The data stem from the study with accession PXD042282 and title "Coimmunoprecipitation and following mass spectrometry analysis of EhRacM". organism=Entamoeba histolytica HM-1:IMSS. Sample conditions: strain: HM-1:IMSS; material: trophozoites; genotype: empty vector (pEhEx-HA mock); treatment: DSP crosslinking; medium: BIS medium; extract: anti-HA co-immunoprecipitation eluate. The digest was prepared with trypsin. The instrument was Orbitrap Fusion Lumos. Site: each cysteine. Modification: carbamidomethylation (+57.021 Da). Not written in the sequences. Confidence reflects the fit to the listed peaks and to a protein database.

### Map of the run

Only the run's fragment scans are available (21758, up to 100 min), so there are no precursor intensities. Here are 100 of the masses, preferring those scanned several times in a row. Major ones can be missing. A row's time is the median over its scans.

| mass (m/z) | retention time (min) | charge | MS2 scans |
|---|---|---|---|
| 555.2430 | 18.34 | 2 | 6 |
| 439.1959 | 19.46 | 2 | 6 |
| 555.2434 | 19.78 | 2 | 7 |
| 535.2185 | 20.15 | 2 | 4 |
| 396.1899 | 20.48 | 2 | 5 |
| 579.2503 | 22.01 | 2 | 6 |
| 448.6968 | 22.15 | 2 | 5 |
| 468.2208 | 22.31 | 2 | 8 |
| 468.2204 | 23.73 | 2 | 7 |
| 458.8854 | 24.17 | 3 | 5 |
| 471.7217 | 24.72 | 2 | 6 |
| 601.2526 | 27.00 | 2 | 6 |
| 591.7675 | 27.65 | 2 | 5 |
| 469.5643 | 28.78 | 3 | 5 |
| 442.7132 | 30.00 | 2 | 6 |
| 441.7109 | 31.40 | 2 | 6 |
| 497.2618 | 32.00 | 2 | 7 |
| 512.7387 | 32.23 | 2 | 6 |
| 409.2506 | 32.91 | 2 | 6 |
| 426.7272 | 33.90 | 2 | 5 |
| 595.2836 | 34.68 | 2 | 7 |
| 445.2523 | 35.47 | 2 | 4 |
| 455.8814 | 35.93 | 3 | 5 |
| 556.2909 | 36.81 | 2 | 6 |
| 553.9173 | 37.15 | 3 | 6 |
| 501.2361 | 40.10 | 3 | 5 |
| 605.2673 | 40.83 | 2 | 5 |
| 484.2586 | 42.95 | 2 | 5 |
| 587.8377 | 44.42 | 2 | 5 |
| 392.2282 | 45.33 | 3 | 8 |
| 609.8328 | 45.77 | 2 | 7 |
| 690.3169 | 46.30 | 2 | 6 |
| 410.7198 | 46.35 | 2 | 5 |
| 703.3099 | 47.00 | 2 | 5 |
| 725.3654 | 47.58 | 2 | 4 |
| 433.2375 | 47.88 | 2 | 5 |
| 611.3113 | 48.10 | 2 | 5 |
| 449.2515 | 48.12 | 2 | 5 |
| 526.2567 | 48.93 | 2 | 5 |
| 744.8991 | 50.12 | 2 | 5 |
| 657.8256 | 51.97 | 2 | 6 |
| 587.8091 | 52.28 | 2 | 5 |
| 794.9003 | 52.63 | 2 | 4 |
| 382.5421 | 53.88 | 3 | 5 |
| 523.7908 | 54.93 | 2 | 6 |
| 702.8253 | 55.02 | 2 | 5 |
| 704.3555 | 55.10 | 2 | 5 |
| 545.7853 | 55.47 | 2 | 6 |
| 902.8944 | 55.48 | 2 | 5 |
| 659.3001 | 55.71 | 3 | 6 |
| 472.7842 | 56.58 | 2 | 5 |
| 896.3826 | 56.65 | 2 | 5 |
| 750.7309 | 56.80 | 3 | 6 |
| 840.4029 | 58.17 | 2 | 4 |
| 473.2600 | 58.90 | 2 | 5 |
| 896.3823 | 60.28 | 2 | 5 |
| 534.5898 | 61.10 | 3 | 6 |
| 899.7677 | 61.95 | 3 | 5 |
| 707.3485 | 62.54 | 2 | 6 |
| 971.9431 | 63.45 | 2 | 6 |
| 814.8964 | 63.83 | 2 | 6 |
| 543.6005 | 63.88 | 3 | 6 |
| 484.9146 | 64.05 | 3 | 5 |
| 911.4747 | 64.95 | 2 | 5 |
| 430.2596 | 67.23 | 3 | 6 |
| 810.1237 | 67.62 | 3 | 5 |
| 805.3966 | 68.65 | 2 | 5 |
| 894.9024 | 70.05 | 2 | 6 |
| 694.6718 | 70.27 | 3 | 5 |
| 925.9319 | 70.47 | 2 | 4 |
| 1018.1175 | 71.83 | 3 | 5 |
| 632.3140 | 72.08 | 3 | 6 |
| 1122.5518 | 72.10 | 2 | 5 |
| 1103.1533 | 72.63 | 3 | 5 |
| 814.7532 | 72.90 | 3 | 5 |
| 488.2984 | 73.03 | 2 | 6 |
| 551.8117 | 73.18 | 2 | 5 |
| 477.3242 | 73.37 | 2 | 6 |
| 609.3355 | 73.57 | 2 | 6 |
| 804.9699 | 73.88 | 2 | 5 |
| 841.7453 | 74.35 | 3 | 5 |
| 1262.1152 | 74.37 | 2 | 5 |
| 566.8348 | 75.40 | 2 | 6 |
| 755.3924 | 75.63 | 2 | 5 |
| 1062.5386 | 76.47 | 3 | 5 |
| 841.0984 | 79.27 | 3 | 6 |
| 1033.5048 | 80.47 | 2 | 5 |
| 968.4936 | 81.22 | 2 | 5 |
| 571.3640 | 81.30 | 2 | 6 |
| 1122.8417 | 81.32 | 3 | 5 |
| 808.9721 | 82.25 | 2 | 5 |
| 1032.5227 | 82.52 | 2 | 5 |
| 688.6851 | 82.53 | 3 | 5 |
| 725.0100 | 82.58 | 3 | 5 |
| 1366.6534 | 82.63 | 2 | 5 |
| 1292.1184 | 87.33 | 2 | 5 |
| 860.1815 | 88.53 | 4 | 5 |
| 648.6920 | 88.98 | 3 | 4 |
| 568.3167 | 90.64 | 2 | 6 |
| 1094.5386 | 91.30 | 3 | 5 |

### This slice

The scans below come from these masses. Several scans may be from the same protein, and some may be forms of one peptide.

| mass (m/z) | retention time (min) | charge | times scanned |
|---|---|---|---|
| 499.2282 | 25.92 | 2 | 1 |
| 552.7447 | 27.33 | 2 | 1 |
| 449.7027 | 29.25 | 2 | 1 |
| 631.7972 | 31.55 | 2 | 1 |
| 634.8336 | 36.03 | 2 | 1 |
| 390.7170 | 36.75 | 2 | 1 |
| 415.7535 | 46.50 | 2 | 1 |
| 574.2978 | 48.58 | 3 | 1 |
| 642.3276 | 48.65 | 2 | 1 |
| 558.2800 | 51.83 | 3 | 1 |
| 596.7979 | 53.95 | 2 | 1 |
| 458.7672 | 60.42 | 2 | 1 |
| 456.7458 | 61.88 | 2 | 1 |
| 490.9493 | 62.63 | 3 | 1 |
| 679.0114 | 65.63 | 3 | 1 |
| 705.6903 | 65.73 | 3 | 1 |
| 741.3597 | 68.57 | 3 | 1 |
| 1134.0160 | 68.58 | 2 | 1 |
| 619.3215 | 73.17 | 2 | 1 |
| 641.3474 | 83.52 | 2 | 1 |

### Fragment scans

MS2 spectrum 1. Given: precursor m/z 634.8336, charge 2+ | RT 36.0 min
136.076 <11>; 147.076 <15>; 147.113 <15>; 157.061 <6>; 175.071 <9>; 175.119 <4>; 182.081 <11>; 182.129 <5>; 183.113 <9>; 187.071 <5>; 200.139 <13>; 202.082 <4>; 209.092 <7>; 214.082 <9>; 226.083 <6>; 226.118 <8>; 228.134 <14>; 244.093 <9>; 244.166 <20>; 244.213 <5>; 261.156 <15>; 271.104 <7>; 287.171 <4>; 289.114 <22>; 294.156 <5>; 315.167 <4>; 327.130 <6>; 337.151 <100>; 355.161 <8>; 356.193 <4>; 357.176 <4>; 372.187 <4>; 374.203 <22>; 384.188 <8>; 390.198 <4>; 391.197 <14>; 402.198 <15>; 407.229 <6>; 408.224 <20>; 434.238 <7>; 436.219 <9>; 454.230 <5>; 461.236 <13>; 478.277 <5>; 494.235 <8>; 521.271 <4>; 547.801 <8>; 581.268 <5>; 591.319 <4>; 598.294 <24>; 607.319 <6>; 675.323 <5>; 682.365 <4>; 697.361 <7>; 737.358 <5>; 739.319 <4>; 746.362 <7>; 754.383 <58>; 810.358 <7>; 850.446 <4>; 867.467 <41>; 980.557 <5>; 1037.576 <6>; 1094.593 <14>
Proposed peptide: SSGGLLGVHAENK
ID confidence: firm, 99%
Fragment assignments: {"y1": 147.113, "y2": 261.156, "y3": 390.198, "y4": 461.236, "y5": 598.294, "y6": 697.361, "y7": 754.383, "y8": 867.467, "y8++": 434.238, "y9": 980.557, "y10": 1037.576, "y11": 1094.593, "y11++": 547.801, "y12++": 591.319, "b2": 175.071, "b4": 289.114, "b5": 402.198, "y3-H2O": 372.187, "y5-NH3": 581.268, "y7-NH3": 737.358, "y8-NH3": 850.446, "b2-H2O": 157.061, "b3-H2O": 214.082, "b4-H2O": 271.104, "b5-H2O": 384.188, "a2": 147.076, "a5": 374.203, "int(SGG)": 202.082, "int(EN-H2O)": 226.083, "int(GGL)": 228.134, "int(EN)": 244.093, "int(GVH)": 294.156, "int(SGGL)": 315.167}

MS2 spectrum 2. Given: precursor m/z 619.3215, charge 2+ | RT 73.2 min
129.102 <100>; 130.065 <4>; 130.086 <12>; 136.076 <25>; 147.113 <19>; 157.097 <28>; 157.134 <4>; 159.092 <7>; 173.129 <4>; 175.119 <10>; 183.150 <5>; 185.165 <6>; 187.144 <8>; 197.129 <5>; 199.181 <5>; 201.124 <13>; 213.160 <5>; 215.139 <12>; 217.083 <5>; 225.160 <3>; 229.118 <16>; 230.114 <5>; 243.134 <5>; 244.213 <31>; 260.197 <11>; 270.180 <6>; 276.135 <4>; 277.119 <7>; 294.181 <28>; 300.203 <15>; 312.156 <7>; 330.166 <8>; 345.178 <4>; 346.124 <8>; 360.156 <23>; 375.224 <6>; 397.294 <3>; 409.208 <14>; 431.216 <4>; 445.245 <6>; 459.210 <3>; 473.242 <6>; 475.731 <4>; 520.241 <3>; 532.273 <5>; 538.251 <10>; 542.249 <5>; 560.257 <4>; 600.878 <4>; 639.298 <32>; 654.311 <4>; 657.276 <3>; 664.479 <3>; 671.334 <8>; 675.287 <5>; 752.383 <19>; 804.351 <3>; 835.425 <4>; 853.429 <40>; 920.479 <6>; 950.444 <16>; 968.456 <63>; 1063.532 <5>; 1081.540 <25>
Proposed peptide: GVIDTLTEDFK
ID confidence: firm, 99%
Fragment assignments: {"y1": 147.113, "y2": 294.181, "y3": 409.208, "y4": 538.251, "y5": 639.298, "y6": 752.383, "y7": 853.429, "y8": 968.456, "y9": 1081.540, "b2": 157.097, "b3": 270.180, "y1-NH3": 130.086, "y4-H2O": 520.241, "y7-H2O": 835.425, "y8-H2O": 950.444, "y8-H2O++": 475.731, "y9-H2O": 1063.532, "y9-H2O++": 532.273, "a2": 129.102, "int(VI-CO)": 185.165, "int(TL-CO)": 187.144, "int(TL-H2O)": 197.129, "int(ID-CO)": 201.124, "int(VI)": 213.160, "int(TL)": 215.139, "int(DT)": 217.083, "int(ID)": 229.118, "int(IDT-H2O)": 312.156, "int(IDT)": 330.166, "int(TED)": 346.124, "int(DTLT)": 431.216, "int(LTED)": 459.210}

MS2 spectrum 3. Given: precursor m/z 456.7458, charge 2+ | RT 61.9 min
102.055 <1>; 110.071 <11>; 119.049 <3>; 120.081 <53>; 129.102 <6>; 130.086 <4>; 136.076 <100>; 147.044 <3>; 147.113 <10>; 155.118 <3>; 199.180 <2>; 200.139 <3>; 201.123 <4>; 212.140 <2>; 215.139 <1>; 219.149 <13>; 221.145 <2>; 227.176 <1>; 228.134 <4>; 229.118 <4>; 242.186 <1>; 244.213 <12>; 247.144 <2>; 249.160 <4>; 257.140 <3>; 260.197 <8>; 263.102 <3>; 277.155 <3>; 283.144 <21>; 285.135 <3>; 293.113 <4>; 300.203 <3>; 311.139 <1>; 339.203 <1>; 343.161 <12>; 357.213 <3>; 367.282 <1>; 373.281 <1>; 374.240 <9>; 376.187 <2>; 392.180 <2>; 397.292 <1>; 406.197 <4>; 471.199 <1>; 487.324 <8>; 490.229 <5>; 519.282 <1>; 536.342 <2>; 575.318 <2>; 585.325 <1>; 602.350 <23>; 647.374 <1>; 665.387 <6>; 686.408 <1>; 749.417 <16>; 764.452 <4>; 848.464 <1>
Proposed peptide: YFDINLK
ID confidence: firm, 99%
Fragment assignments: {"y1": 147.113, "y2": 260.197, "y3": 374.240, "y4": 487.324, "y5": 602.350, "y6": 749.417, "b2": 311.139, "y1-H2O": 129.102, "y1-NH3": 130.086, "y2-H2O": 242.186, "y3-NH3": 357.213, "y5-NH3": 585.325, "a2": 283.144, "int(IN-CO)": 200.139, "int(DI-CO)": 201.123, "int(IN)": 228.134, "int(DI)": 229.118, "int(FD)": 263.102, "int(DIN)": 343.161, "int(FDIN)": 490.229, "imm. F": 120.081, "imm. Y": 136.076}
Likely interfering peptide: FVEYLLK (2+, m/z 456.27): b2 247.144, y3 373.281, b3 376.187, y4 536.342, y5 665.387, y6 764.452

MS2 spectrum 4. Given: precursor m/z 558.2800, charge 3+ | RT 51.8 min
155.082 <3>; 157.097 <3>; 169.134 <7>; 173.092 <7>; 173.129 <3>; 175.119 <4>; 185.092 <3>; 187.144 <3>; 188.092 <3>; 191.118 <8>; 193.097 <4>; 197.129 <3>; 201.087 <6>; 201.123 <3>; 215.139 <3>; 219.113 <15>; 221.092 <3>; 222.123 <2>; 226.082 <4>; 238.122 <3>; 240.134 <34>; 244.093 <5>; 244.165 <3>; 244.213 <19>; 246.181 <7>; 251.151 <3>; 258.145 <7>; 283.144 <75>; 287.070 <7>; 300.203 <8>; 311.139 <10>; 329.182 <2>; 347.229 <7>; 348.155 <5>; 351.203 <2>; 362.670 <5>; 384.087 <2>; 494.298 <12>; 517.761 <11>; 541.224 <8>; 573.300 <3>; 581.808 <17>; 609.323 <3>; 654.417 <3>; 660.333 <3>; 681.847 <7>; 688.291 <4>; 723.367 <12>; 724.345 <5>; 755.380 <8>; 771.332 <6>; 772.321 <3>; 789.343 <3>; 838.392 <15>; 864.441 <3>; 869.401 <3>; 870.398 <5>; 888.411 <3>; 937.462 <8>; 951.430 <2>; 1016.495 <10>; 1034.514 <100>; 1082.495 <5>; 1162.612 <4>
Proposed peptide: YFAEKPVDNDFTVK
ID confidence: firm, 99%
Fragment assignments: {"y2": 246.181, "y3": 347.229, "y4": 494.298, "y5": 609.323, "y6": 723.367, "y7": 838.392, "y8": 937.462, "y9": 1034.514, "y9++": 517.761, "y10": 1162.612, "y10++": 581.808, "y12++": 681.847, "y13++": 755.380, "b2": 311.139, "y9-H2O": 1016.495, "y10-NH3++": 573.300, "a2": 283.144, "int(PV-CO)": 169.134, "int(AE-CO)": 173.092, "int(TV-CO)": 173.129, "int(FA-CO)": 191.118, "int(PV)": 197.129, "int(AE)": 201.087, "int(TV)": 201.123, "int(FA)": 219.113, "int(EK-H2O)": 240.134, "int(EK)": 258.145, "int(AEK)": 329.182, "int(FAE)": 348.155, "int(PVDND)": 541.224, "int(PVDNDF)": 688.291}

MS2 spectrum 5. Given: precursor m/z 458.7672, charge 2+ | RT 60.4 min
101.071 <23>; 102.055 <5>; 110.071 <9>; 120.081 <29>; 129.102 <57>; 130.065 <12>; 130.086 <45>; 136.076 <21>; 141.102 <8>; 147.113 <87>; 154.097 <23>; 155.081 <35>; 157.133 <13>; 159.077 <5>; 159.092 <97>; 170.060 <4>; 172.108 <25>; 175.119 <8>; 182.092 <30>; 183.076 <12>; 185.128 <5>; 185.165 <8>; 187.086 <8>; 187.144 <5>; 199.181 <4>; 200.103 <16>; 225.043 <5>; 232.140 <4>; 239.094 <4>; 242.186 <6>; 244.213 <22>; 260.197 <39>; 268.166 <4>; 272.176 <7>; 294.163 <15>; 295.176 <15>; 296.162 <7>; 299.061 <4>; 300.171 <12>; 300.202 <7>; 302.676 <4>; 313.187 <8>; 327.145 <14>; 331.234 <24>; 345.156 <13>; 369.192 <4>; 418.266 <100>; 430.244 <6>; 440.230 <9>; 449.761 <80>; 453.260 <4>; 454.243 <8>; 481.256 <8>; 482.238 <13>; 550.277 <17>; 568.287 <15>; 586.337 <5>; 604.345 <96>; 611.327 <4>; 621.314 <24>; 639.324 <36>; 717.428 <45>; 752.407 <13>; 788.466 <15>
Proposed peptide: QALWSALK
ID confidence: firm, 99%
Fragment assignments: {"y1": 147.113, "y2": 260.197, "y3": 331.234, "y4": 418.266, "y5": 604.345, "y5++": 302.676, "y6": 717.428, "y7": 788.466, "b2": 200.103, "b3": 313.187, "y1-H2O": 129.102, "y1-NH3": 130.086, "y2-H2O": 242.186, "y5-H2O": 586.337, "y5-NH3++": 294.163, "b2-H2O": 182.092, "b2-NH3": 183.076, "b3-H2O": 295.176, "b3-NH3": 296.162, "b4-H2O": 481.256, "b4-NH3": 482.238, "b5-H2O": 568.287, "b6-H2O": 639.324, "b7-H2O": 752.407, "a1": 101.071, "a2": 172.108, "precursor-H2O++": 449.761, "int(AL-CO)": 157.133, "int(SA)": 159.077, "int(AL)": 185.128, "int(LW-CO)": 272.176, "int(LW)": 300.171, "int(WSA-H2O)": 327.145, "int(WSA)": 345.156, "imm. W": 159.092}

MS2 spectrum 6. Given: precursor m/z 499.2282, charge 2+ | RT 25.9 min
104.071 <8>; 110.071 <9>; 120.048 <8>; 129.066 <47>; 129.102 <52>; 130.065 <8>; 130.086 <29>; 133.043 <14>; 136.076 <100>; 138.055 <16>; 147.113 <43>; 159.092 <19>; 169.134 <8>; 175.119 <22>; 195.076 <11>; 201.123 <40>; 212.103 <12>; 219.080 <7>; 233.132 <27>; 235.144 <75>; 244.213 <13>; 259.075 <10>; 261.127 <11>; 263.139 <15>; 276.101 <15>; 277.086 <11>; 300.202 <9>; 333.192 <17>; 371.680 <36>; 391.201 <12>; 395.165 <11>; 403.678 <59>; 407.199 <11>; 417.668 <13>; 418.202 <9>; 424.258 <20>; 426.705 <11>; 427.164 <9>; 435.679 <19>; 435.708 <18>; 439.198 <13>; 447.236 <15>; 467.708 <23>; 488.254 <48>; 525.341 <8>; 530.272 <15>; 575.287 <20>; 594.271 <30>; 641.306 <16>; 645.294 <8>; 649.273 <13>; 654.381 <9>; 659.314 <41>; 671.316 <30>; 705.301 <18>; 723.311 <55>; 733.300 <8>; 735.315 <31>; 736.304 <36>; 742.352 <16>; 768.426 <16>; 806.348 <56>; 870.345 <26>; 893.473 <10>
Proposed peptide: YVCSPPM(ox)K
ID confidence: firm, 99%
Fragment assignments: {"y1": 147.113, "y3": 391.201, "y4": 488.254, "y5": 575.287, "y6": 735.315, "b2": 263.139, "y1-H2O": 129.102, "y1-NH3": 130.086, "y4-CH4SO": 424.258, "y6-CH4SO": 671.316, "a2": 235.144, "imm. C(cam)": 133.043, "imm. Y": 136.076}
Likely interfering peptide: GAM(ox)EM(ox)NWK (2+, m/z 499.71): b2 129.066, b3 276.101, y2 333.192, y3 447.236, y4 594.271, y5 723.311, y6 870.345

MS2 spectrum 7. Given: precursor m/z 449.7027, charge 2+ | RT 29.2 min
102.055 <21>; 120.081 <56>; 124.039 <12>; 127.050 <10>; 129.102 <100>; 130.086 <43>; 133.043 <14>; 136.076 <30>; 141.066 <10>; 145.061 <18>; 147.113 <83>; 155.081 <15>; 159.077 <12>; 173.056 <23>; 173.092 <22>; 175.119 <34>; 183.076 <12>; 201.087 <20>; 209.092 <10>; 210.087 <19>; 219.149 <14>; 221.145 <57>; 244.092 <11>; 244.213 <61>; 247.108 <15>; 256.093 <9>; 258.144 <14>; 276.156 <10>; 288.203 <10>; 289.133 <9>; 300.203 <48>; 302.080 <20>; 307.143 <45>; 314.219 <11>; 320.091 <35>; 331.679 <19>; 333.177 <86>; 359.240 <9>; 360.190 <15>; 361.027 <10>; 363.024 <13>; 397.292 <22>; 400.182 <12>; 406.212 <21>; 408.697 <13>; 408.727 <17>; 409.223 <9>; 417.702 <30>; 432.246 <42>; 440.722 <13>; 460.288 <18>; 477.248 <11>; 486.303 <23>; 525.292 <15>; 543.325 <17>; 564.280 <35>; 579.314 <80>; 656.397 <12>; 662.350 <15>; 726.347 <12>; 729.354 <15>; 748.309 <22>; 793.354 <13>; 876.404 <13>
Proposed peptide: DGM(ox)FVGEK
ID confidence: firm, 99%
Fragment assignments: {"y1": 147.113, "y2": 276.156, "y3": 333.177, "y4": 432.246, "y5": 579.314, "y6": 726.347, "b2": 173.056, "b3": 320.091, "y1-H2O": 129.102, "y1-NH3": 130.086, "y2-H2O": 258.144, "y6-CH4SO": 662.350, "b3-CH4SO": 256.093, "b3-H2O": 302.080, "a2": 145.061, "precursor-CH4SO++": 417.702, "imm. E": 102.055, "imm. F": 120.081}

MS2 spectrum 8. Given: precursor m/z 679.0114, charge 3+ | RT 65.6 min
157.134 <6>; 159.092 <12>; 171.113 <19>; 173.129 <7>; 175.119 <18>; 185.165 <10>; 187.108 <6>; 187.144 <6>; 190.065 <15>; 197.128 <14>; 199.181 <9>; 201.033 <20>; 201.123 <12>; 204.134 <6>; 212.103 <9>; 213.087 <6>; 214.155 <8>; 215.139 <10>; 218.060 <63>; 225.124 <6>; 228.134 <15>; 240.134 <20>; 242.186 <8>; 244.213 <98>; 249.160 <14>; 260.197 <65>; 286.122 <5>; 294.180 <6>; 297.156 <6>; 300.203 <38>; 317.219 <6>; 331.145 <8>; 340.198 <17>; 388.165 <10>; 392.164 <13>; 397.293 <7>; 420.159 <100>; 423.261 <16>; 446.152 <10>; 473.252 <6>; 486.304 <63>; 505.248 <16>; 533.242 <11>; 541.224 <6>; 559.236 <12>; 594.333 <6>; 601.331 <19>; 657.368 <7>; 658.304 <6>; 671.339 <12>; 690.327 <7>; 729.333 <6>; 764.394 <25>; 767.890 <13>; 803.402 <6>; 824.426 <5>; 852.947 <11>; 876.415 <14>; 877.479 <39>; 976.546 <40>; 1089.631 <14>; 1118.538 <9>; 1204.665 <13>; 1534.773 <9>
Proposed peptide: GCLGIGSDADIVLYDPNKK
ID confidence: firm, 99%
Fragment assignments: {"y4": 486.304, "y5": 601.331, "y6": 764.394, "y7": 877.479, "y8": 976.546, "y9": 1089.631, "y10": 1204.665, "y14": 1534.773, "y14++": 767.890, "y15++": 824.426, "y16++": 852.947, "b2": 218.060, "b3": 331.145, "b4": 388.165, "a2": 190.065, "int(GIG)": 228.134, "int(PNK)": 340.198}

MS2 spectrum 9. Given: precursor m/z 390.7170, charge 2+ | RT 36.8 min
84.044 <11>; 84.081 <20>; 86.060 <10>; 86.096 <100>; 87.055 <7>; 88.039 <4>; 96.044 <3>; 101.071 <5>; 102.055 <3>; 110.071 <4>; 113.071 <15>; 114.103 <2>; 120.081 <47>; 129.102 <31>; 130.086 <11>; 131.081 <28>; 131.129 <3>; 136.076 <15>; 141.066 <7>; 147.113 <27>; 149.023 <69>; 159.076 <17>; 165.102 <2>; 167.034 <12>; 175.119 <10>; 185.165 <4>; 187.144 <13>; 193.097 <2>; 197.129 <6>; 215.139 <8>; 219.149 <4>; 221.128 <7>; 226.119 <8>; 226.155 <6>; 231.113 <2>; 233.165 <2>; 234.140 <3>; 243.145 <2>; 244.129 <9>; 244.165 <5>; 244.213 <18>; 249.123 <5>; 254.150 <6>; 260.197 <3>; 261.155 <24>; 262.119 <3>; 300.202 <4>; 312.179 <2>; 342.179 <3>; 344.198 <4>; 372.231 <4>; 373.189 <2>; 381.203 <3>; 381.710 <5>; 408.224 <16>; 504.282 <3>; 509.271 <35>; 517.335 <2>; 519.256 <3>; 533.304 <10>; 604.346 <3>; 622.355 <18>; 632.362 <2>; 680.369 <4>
Proposed peptide: GTLTFNK
ID confidence: firm, 99%
Fragment assignments: {"y1": 147.113, "y2": 261.155, "y3": 408.224, "y4": 509.271, "y5": 622.355, "b2": 159.076, "y1-H2O": 129.102, "y1-NH3": 130.086, "y2-H2O": 243.145, "y2-NH3": 244.129, "y5-H2O": 604.346, "b2-H2O": 141.066, "b3-H2O": 254.150, "a2": 131.081, "a3": 244.165, "precursor-H2O++": 381.710, "int(TL-CO)": 187.144, "int(TL-H2O)": 197.129, "int(TL)": 215.139, "int(TF-CO)": 221.128, "int(TF-H2O)": 231.113, "int(TF)": 249.123, "int(FN)": 262.119, "imm. K-NH3": 84.081, "imm. L/I": 86.096, "imm. N": 87.055, "imm. F": 120.081}

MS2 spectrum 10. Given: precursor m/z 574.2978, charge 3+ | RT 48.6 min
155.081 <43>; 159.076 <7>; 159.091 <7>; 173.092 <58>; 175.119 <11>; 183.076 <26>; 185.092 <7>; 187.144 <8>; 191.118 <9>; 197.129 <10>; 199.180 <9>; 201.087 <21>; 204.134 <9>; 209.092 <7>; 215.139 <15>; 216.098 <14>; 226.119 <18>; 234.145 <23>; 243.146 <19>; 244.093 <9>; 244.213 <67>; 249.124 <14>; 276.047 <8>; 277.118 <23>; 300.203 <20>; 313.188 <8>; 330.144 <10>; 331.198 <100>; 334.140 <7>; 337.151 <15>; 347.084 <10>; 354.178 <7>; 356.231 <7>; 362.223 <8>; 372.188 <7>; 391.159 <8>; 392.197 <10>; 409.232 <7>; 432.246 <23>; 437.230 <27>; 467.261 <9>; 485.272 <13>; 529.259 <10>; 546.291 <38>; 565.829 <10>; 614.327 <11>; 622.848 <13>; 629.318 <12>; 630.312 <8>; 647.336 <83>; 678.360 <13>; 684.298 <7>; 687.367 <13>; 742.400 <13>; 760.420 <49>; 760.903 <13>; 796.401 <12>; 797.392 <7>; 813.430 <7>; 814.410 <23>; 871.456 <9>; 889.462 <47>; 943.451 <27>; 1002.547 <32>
Proposed peptide: EAFENKLEITNTPSK
ID confidence: firm, 99%
Fragment assignments: {"y2": 234.145, "y3": 331.198, "y4": 432.246, "y5": 546.291, "y6": 647.336, "y7": 760.420, "y8": 889.462, "y9": 1002.547, "y10++": 565.829, "y11++": 622.848, "y12++": 687.367, "y13++": 760.903, "b2": 201.087, "y3-H2O": 313.188, "y5-NH3": 529.259, "y6-NH3": 630.312, "y8-H2O": 871.456, "y11-NH3++": 614.327, "y12-H2O++": 678.360, "b2-H2O": 183.076, "b3-H2O": 330.144, "b7-H2O": 814.410, "b8-H2O": 943.451, "a2": 173.092, "int(PS)": 185.092, "int(IT-CO)": 187.144, "int(IT-H2O)": 197.129, "int(IT)": 215.139, "int(TN)": 216.098, "int(NK)": 243.146, "int(EN)": 244.093, "int(FE-CO)": 249.124, "int(FE)": 277.118, "int(ENK-H2O)": 354.178, "int(NKL)": 356.231, "int(ENK)": 372.188, "int(FEN)": 391.159, "int(ENKL)": 485.272}

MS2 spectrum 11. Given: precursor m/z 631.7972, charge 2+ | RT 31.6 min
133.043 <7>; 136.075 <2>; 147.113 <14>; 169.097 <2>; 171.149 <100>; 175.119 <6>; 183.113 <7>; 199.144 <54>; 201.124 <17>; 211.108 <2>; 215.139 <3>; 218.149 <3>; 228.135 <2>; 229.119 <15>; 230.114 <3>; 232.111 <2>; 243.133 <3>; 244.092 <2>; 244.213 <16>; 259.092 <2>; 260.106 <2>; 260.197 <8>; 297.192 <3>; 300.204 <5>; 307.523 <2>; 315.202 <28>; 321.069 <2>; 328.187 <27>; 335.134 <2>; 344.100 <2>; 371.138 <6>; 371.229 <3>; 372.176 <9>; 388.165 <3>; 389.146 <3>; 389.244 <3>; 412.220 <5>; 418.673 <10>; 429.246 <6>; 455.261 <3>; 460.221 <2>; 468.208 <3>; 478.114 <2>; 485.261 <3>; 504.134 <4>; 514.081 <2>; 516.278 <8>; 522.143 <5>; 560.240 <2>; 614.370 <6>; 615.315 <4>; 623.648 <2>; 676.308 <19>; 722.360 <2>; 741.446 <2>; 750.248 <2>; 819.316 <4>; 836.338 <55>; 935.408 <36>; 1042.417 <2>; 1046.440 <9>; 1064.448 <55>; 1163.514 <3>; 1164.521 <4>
Proposed peptide: VVEVCCSNPAK
ID confidence: firm, 99%
Fragment assignments: {"y1": 147.113, "y2": 218.149, "y3": 315.202, "y4": 429.246, "y5": 516.278, "y6": 676.308, "y7": 836.338, "y7++": 418.673, "y8": 935.408, "y8++": 468.208, "y9": 1064.448, "y10": 1163.514, "b2": 199.144, "b3": 328.187, "y2-NH3": 201.124, "y3-H2O": 297.192, "y4-NH3": 412.220, "y7-NH3": 819.316, "y9-H2O": 1046.440, "a2": 171.149, "int(PA)": 169.097, "int(VE-H2O)": 211.108, "int(VE)": 229.119, "int(VC-CO)": 232.111, "int(VC)": 260.106, "int(CC)": 321.069, "int(EVC-H2O)": 371.138, "int(EVC)": 389.146, "int(CCSN)": 522.143, "imm. C(cam)": 133.043, "y10 isotope": 1164.521}

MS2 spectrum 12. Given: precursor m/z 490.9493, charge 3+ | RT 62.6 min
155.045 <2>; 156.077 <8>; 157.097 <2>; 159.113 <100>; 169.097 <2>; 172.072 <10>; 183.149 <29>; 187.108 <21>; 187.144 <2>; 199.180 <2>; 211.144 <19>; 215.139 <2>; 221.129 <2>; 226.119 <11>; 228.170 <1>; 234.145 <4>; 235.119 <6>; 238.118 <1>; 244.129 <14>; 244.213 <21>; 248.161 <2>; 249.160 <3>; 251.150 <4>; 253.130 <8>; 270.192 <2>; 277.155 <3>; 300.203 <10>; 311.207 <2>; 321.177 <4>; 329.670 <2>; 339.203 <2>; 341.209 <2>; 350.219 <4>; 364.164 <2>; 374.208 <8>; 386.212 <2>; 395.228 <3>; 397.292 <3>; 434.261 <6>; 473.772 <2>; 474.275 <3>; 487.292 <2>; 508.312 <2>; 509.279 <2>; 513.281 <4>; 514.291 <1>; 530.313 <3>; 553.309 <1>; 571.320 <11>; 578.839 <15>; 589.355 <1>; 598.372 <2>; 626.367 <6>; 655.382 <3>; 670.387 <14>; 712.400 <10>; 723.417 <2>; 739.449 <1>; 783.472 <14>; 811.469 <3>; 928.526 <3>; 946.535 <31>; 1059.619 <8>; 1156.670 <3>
Proposed peptide: SVGAPLYIVHLSSK
ID confidence: firm, 99%
Fragment assignments: {"y2": 234.145, "y3": 321.177, "y4": 434.261, "y5": 571.320, "y6": 670.387, "y7": 783.472, "y8": 946.535, "y8++": 473.772, "y9": 1059.619, "y9++": 530.313, "y10": 1156.670, "y10++": 578.839, "b2": 187.108, "b3": 244.129, "y5-H2O": 553.309, "y5-H2O++": 277.155, "y8-H2O": 928.526, "b2-H2O": 169.097, "b3-H2O": 226.119, "a2": 159.113, "int(VG)": 157.097, "int(PL-CO)": 183.149, "int(PL)": 211.144, "int(HL)": 251.150, "int(GAPL)": 339.203, "int(IVH)": 350.219, "int(PLY)": 374.208, "int(PLYI)": 487.292, "int(YIVH)": 513.281, "int(PLYIVH)": 723.417}
Likely interfering peptide: GNVGFIFTK (2+, m/z 491.77): b2 172.072, y2 248.161, y3 395.228, y4 508.312, y5 655.382, y6 712.400, y7 811.469

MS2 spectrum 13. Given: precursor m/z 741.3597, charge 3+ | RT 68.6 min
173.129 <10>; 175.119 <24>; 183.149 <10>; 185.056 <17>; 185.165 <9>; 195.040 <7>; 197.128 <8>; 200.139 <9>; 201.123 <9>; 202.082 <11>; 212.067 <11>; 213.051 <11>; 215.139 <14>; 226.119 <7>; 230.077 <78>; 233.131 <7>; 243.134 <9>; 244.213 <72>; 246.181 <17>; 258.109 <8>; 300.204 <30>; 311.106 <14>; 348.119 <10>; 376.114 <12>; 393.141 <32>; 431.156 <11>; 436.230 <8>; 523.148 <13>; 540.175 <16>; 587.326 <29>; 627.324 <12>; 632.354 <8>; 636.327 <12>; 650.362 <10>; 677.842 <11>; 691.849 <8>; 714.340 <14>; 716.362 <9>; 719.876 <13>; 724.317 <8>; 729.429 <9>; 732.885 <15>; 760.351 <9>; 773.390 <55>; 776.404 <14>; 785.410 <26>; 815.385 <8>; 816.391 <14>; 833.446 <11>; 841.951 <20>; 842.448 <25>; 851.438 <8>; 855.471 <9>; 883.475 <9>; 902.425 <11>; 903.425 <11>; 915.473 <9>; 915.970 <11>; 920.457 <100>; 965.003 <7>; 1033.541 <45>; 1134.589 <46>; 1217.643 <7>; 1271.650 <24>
Proposed peptide: DNYM(ox)IGLQHTIFGEGNLQR
ID confidence: firm, 99%
Fragment assignments: {"y1": 175.119, "y5": 587.326, "y6": 716.362, "y7": 773.390, "y8": 920.457, "y9": 1033.541, "y10": 1134.589, "y11": 1271.650, "y11++": 636.327, "y14++": 785.410, "y15++": 841.951, "y16++": 915.473, "b2": 230.077, "b3": 393.141, "b4": 540.175, "y8-NH3": 903.425, "y11-H2O++": 627.324, "y12-NH3++": 691.849, "y14-H2O++": 776.404, "y15-NH3++": 833.446, "y16-CH4SO++": 883.475, "b2-H2O": 212.067, "b2-NH3": 213.051, "b3-NH3": 376.114, "b4-NH3": 523.148, "a2": 202.082, "int(TI-H2O)": 197.128, "int(TI)": 215.139, "int(YM(ox))": 311.106, "int(GLQH)": 436.230, "y15++ isotope": 842.448, "y16++ isotope": 915.970}

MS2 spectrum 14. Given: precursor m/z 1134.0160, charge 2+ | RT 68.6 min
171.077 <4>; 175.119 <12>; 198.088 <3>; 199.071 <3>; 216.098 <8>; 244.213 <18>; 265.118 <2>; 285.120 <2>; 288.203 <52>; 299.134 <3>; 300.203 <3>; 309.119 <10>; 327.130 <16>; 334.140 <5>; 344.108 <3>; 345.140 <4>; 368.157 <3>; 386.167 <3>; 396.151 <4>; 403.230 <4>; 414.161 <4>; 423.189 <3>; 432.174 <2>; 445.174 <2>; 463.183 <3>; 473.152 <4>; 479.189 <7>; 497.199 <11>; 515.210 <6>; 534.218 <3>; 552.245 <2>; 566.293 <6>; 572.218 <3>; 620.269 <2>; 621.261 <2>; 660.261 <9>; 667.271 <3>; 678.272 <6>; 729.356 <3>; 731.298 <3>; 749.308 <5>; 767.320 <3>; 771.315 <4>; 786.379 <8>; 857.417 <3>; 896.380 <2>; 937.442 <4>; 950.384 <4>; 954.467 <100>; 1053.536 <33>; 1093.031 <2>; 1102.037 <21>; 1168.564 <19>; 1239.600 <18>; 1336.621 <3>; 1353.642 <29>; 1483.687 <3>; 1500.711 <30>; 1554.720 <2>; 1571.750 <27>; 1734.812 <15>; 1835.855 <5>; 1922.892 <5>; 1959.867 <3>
Proposed peptide: ESQSTYAFNADVPAGYYDIR
ID confidence: firm, 99%
Fragment assignments: {"y1": 175.119, "y2": 288.203, "y3": 403.230, "y4": 566.293, "y5": 729.356, "y6": 786.379, "y7": 857.417, "y8": 954.467, "y9": 1053.536, "y10": 1168.564, "y11": 1239.600, "y12": 1353.642, "y13": 1500.711, "y14": 1571.750, "y15": 1734.812, "y16": 1835.855, "y17": 1922.892, "b3": 345.140, "b4": 432.174, "b7": 767.320, "y8-NH3": 937.442, "y12-NH3": 1336.621, "y13-NH3": 1483.687, "y14-NH3": 1554.720, "b2-H2O": 199.071, "b3-H2O": 327.130, "b4-H2O": 414.161, "b5-H2O": 515.210, "b6-H2O": 678.272, "b7-H2O": 749.308, "b8-H2O": 896.380, "int(SQ-H2O)": 198.088, "int(SQ)": 216.098, "int(TY)": 265.118, "int(STYA)": 423.189, "int(PAGYY)": 552.245, "int(PAGYYD)": 667.271}

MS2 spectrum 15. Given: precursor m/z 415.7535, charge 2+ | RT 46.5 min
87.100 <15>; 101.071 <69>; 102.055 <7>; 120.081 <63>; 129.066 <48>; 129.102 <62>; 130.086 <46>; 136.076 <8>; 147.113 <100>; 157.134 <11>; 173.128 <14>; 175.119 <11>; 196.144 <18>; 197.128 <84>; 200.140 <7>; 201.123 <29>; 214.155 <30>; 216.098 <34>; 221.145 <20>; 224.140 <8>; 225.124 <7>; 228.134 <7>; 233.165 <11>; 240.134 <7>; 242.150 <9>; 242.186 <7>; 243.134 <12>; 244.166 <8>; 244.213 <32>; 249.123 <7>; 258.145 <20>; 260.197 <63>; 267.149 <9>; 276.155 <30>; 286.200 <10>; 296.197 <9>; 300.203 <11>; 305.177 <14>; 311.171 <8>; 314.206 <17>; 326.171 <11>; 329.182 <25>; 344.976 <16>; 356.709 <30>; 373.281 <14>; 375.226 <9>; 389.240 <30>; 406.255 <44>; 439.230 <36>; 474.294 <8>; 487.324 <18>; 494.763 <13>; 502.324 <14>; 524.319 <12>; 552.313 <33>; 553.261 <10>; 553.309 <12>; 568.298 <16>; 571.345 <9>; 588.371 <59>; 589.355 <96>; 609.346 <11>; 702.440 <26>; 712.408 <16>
Proposed peptide: GAISIIEK
ID confidence: firm, 99%
Fragment assignments: {"y1": 147.113, "y2": 276.155, "y3": 389.240, "y4": 502.324, "y5": 589.355, "y6": 702.440, "b2": 129.066, "b3": 242.150, "b4": 329.182, "y1-H2O": 129.102, "y1-NH3": 130.086, "y2-H2O": 258.145, "y5-H2O": 571.345, "b3-H2O": 224.140, "b4-H2O": 311.171, "a2": 101.071, "a3": 214.155, "int(ISI-H2O)": 296.197, "int(ISI)": 314.206, "imm. E": 102.055}

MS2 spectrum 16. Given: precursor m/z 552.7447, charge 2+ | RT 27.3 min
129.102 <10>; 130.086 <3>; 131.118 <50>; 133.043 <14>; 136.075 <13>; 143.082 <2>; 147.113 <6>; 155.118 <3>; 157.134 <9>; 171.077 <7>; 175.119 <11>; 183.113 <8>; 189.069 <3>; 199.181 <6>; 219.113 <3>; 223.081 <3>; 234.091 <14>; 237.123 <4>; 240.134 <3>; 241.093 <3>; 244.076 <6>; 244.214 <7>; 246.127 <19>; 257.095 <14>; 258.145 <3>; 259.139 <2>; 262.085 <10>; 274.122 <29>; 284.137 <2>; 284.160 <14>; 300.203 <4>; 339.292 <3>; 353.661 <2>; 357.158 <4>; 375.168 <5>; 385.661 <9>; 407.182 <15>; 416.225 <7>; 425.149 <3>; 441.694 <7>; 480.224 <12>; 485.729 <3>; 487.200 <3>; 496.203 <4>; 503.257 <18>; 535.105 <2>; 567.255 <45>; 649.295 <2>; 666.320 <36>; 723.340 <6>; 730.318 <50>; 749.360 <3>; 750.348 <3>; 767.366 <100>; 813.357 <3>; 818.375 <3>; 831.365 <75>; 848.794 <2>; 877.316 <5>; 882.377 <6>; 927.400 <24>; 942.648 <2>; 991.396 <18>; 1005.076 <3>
Proposed peptide: ICTYSGM(ox)TR
ID confidence: firm, 99%
Fragment assignments: {"y1": 175.119, "y4": 480.224, "y5": 567.255, "y6": 730.318, "y7": 831.365, "y8": 991.396, "y8++": 496.203, "b2": 274.122, "b3": 375.168, "y2-NH3": 259.139, "y4-CH4SO": 416.225, "y5-CH4SO": 503.257, "y6-CH4SO": 666.320, "y7-CH4SO": 767.366, "y7-H2O": 813.357, "y7-H2O++": 407.182, "y8-CH4SO": 927.400, "y8-H2O++": 487.200, "b3-H2O": 357.158, "a2": 246.127, "int(CT-CO)": 234.091, "int(CT-H2O)": 244.076, "int(CT)": 262.085, "int(CTY)": 425.149, "imm. C(cam)": 133.043, "imm. Y": 136.075}

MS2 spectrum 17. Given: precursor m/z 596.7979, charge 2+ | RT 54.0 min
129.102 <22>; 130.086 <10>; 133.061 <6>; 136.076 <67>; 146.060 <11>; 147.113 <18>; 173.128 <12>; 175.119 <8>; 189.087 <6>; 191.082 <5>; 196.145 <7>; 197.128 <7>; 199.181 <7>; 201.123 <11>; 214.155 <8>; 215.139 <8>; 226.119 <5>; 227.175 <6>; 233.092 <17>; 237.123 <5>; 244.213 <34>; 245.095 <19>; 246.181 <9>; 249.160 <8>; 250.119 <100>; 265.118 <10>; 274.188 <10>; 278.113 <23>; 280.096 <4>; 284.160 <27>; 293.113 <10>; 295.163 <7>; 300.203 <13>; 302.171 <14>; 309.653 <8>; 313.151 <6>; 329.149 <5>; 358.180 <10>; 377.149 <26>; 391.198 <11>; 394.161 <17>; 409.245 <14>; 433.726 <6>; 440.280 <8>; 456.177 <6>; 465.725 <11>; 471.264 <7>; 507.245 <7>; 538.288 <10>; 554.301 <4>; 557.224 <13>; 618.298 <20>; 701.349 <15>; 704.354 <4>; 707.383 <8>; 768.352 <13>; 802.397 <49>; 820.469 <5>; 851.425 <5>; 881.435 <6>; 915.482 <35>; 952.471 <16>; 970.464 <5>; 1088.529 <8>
Proposed peptide: NYITYEYVK
ID confidence: firm, 99%
Fragment assignments: {"y1": 147.113, "y2": 246.181, "y3": 409.245, "y4": 538.288, "y5": 701.349, "y6": 802.397, "y7": 915.482, "b2": 278.113, "b3": 391.198, "y1-H2O": 129.102, "y1-NH3": 130.086, "a2": 250.119, "int(IT-H2O)": 197.128, "int(IT)": 215.139, "int(TY-CO)": 237.123, "int(TY)": 265.118, "int(YE)": 293.113, "int(TYE)": 394.161, "int(YEY)": 456.177, "int(ITYE)": 507.245, "int(TYEY)": 557.224, "imm. Y": 136.076}

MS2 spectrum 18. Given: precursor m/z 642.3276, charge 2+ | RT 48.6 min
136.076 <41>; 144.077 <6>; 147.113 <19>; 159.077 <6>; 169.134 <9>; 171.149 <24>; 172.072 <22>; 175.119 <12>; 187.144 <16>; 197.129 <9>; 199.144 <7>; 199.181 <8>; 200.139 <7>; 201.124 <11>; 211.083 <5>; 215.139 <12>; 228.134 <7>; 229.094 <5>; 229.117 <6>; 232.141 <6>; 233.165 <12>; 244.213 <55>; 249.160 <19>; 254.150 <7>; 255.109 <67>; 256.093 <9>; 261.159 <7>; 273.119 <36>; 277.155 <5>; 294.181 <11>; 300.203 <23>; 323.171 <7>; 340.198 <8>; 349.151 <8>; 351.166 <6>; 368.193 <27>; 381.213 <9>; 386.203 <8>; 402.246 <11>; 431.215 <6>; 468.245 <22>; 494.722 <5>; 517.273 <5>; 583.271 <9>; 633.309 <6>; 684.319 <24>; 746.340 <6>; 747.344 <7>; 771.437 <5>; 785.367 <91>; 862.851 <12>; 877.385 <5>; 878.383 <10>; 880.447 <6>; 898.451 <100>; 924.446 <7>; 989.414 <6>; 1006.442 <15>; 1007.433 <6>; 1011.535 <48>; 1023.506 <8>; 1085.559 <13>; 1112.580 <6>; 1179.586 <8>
Proposed peptide: NGTIITTDSSFK
ID confidence: firm, 99%
Fragment assignments: {"y1": 147.113, "y2": 294.181, "y3": 381.213, "y4": 468.245, "y5": 583.271, "y6": 684.319, "y7": 785.367, "y8": 898.451, "y9": 1011.535, "y10": 1112.580, "b2": 172.072, "b3": 273.119, "b4": 386.203, "y2-NH3": 277.155, "y8-H2O": 880.447, "b3-H2O": 255.109, "b3-NH3": 256.093, "b4-H2O": 368.193, "a2": 144.077, "int(GT)": 159.077, "int(TI-CO)": 187.144, "int(TI-H2O)": 197.129, "int(TI)": 215.139, "int(ITTD)": 431.215}

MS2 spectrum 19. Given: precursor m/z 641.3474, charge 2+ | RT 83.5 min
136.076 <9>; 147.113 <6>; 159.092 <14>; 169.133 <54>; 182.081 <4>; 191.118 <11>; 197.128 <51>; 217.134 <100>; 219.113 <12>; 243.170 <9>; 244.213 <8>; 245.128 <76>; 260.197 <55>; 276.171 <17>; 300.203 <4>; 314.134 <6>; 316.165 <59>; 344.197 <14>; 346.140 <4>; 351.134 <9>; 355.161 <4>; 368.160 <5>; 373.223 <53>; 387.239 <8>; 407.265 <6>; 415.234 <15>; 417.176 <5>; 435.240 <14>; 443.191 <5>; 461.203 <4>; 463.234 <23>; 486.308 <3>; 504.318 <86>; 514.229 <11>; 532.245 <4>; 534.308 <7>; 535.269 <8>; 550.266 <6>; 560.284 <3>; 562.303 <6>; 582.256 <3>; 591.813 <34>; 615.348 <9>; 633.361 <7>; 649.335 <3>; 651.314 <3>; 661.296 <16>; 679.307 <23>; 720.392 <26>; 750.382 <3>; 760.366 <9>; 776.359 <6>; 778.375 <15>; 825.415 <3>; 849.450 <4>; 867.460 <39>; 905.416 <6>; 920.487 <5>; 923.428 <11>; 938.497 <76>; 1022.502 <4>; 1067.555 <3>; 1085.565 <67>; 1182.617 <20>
Proposed peptide: VPFAFSEPFKL
ID confidence: firm, 99%
Fragment assignments: {"y2": 260.197, "y3": 407.265, "y4": 504.318, "y5": 633.361, "y6": 720.392, "y7": 867.460, "y8": 938.497, "y9": 1085.565, "y10": 1182.617, "y10++": 591.813, "b2": 197.128, "b3": 344.197, "b4": 415.234, "b5": 562.303, "b6": 649.335, "b7": 778.375, "b9": 1022.502, "y2-NH3": 243.170, "y4-H2O": 486.308, "y5-H2O": 615.348, "y7-H2O": 849.450, "y8-H2O": 920.487, "y9-H2O": 1067.555, "b7-H2O": 760.366, "a2": 169.133, "a4": 387.239, "a5": 534.308, "a7": 750.382, "int(FA-CO)": 191.118, "int(PF-CO)": 217.134, "int(FA)": 219.113, "int(PF)": 245.128, "int(FK)": 276.171, "int(SEP)": 314.134, "int(PFA)": 316.165, "int(PFK)": 373.223, "int(FSEP)": 461.203, "int(PFAF)": 463.234, "int(PFAFS)": 550.266, "int(PFAFSE)": 679.307}

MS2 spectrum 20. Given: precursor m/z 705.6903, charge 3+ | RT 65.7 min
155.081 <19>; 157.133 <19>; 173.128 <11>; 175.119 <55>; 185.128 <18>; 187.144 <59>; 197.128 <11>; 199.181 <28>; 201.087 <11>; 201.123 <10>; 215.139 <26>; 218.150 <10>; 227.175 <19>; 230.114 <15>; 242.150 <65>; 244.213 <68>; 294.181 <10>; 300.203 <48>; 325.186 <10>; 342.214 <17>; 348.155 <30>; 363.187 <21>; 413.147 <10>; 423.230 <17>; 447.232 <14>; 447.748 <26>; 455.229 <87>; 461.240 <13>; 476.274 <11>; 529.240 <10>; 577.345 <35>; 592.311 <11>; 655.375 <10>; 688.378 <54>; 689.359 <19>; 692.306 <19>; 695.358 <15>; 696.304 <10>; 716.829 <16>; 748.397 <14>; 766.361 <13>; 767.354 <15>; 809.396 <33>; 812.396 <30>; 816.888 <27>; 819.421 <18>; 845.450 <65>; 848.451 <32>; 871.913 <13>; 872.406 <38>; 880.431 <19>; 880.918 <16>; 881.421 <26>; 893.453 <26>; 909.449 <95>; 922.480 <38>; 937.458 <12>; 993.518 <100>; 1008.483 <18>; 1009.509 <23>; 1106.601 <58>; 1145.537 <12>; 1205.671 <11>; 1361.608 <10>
Proposed peptide: AGIIQTVATDHCPFQLSEK
ID confidence: firm, 99%
Fragment assignments: {"y3": 363.187, "y4": 476.274, "y7": 848.451, "y8": 1008.483, "y9": 1145.537, "y11": 1361.608, "y12++": 716.829, "y13++": 766.361, "y14++": 816.888, "y15++": 880.918, "y16++": 937.458, "b3": 242.150, "y15-H2O++": 871.913, "y15-NH3++": 872.406, "y15++ isotope": 881.421}

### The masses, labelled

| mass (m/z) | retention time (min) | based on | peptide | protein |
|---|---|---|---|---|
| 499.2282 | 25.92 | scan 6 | YVCSPPM(ox)K | dihydropyrimidinase (C4M0I4) |
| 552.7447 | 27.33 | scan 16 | ICTYSGM(ox)TR | Uncharacterized protein (C4M7U7) |
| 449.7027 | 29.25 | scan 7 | DGM(ox)FVGEK | dihydropyrimidinase (C4M0I4) |
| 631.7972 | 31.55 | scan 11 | VVEVCCSNPAK | dihydropyrimidinase (C4M0I4) |
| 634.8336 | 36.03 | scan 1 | SSGGLLGVHAENK | dihydropyrimidinase (C4M0I4) |
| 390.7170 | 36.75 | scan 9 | GTLTFNK | dihydropyrimidinase (C4M0I4) |
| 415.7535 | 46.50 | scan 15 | GAISIIEK | dihydropyrimidinase (C4M0I4) |
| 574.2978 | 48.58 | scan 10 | EAFENKLEITNTPSK | Uncharacterized protein (C4M7U7) |
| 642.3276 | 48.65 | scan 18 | NGTIITTDSSFK | dihydropyrimidinase (C4M0I4) |
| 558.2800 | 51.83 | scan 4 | YFAEKPVDNDFTVK | Uncharacterized protein (C4M7U7) |
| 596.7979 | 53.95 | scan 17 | NYITYEYVK | Uncharacterized protein (C4M7U7) |
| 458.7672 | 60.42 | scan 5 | QALWSALK | dihydropyrimidinase (C4M0I4) |
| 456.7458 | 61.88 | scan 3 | YFDINLK | Uncharacterized protein (C4M7U7) |
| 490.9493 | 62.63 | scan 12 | SVGAPLYIVHLSSK | dihydropyrimidinase (C4M0I4) |
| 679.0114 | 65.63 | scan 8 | GCLGIGSDADIVLYDPNKK | dihydropyrimidinase (C4M0I4) |
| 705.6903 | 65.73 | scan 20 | AGIIQTVATDHCPFQLSEK | dihydropyrimidinase (C4M0I4) |
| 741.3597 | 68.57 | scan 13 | DNYM(ox)IGLQHTIFGEGNLQR | Uncharacterized protein (C4M7U7) |
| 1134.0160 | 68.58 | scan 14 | ESQSTYAFNADVPAGYYDIR | Uncharacterized protein (C4M7U7) |
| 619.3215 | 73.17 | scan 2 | GVIDTLTEDFK | dihydropyrimidinase (C4M0I4) |
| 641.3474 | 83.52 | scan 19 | VPFAFSEPFKL | Uncharacterized protein (C4M7U7) |

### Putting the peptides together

- Scans 1, 2, 5, 6, 7, 8, 9, 11, 12, 15, 18 and 20: 12 peptides of dihydropyrimidinase (EHI_024420, C4M0I4). These scans cover residues 7-18, 174-197, 229-250, 282-289, 295-321, 352-369, 378-396 and 435-442 of its 460 residues.
- Scans 3, 4, 10, 13, 14, 16, 17 and 19: 8 peptides of Uncharacterized protein (EHI_020350, C4M7U7). These scans cover residues 5-19, 56-93, 111-124, 160-185 and 215-225 of its 225 residues.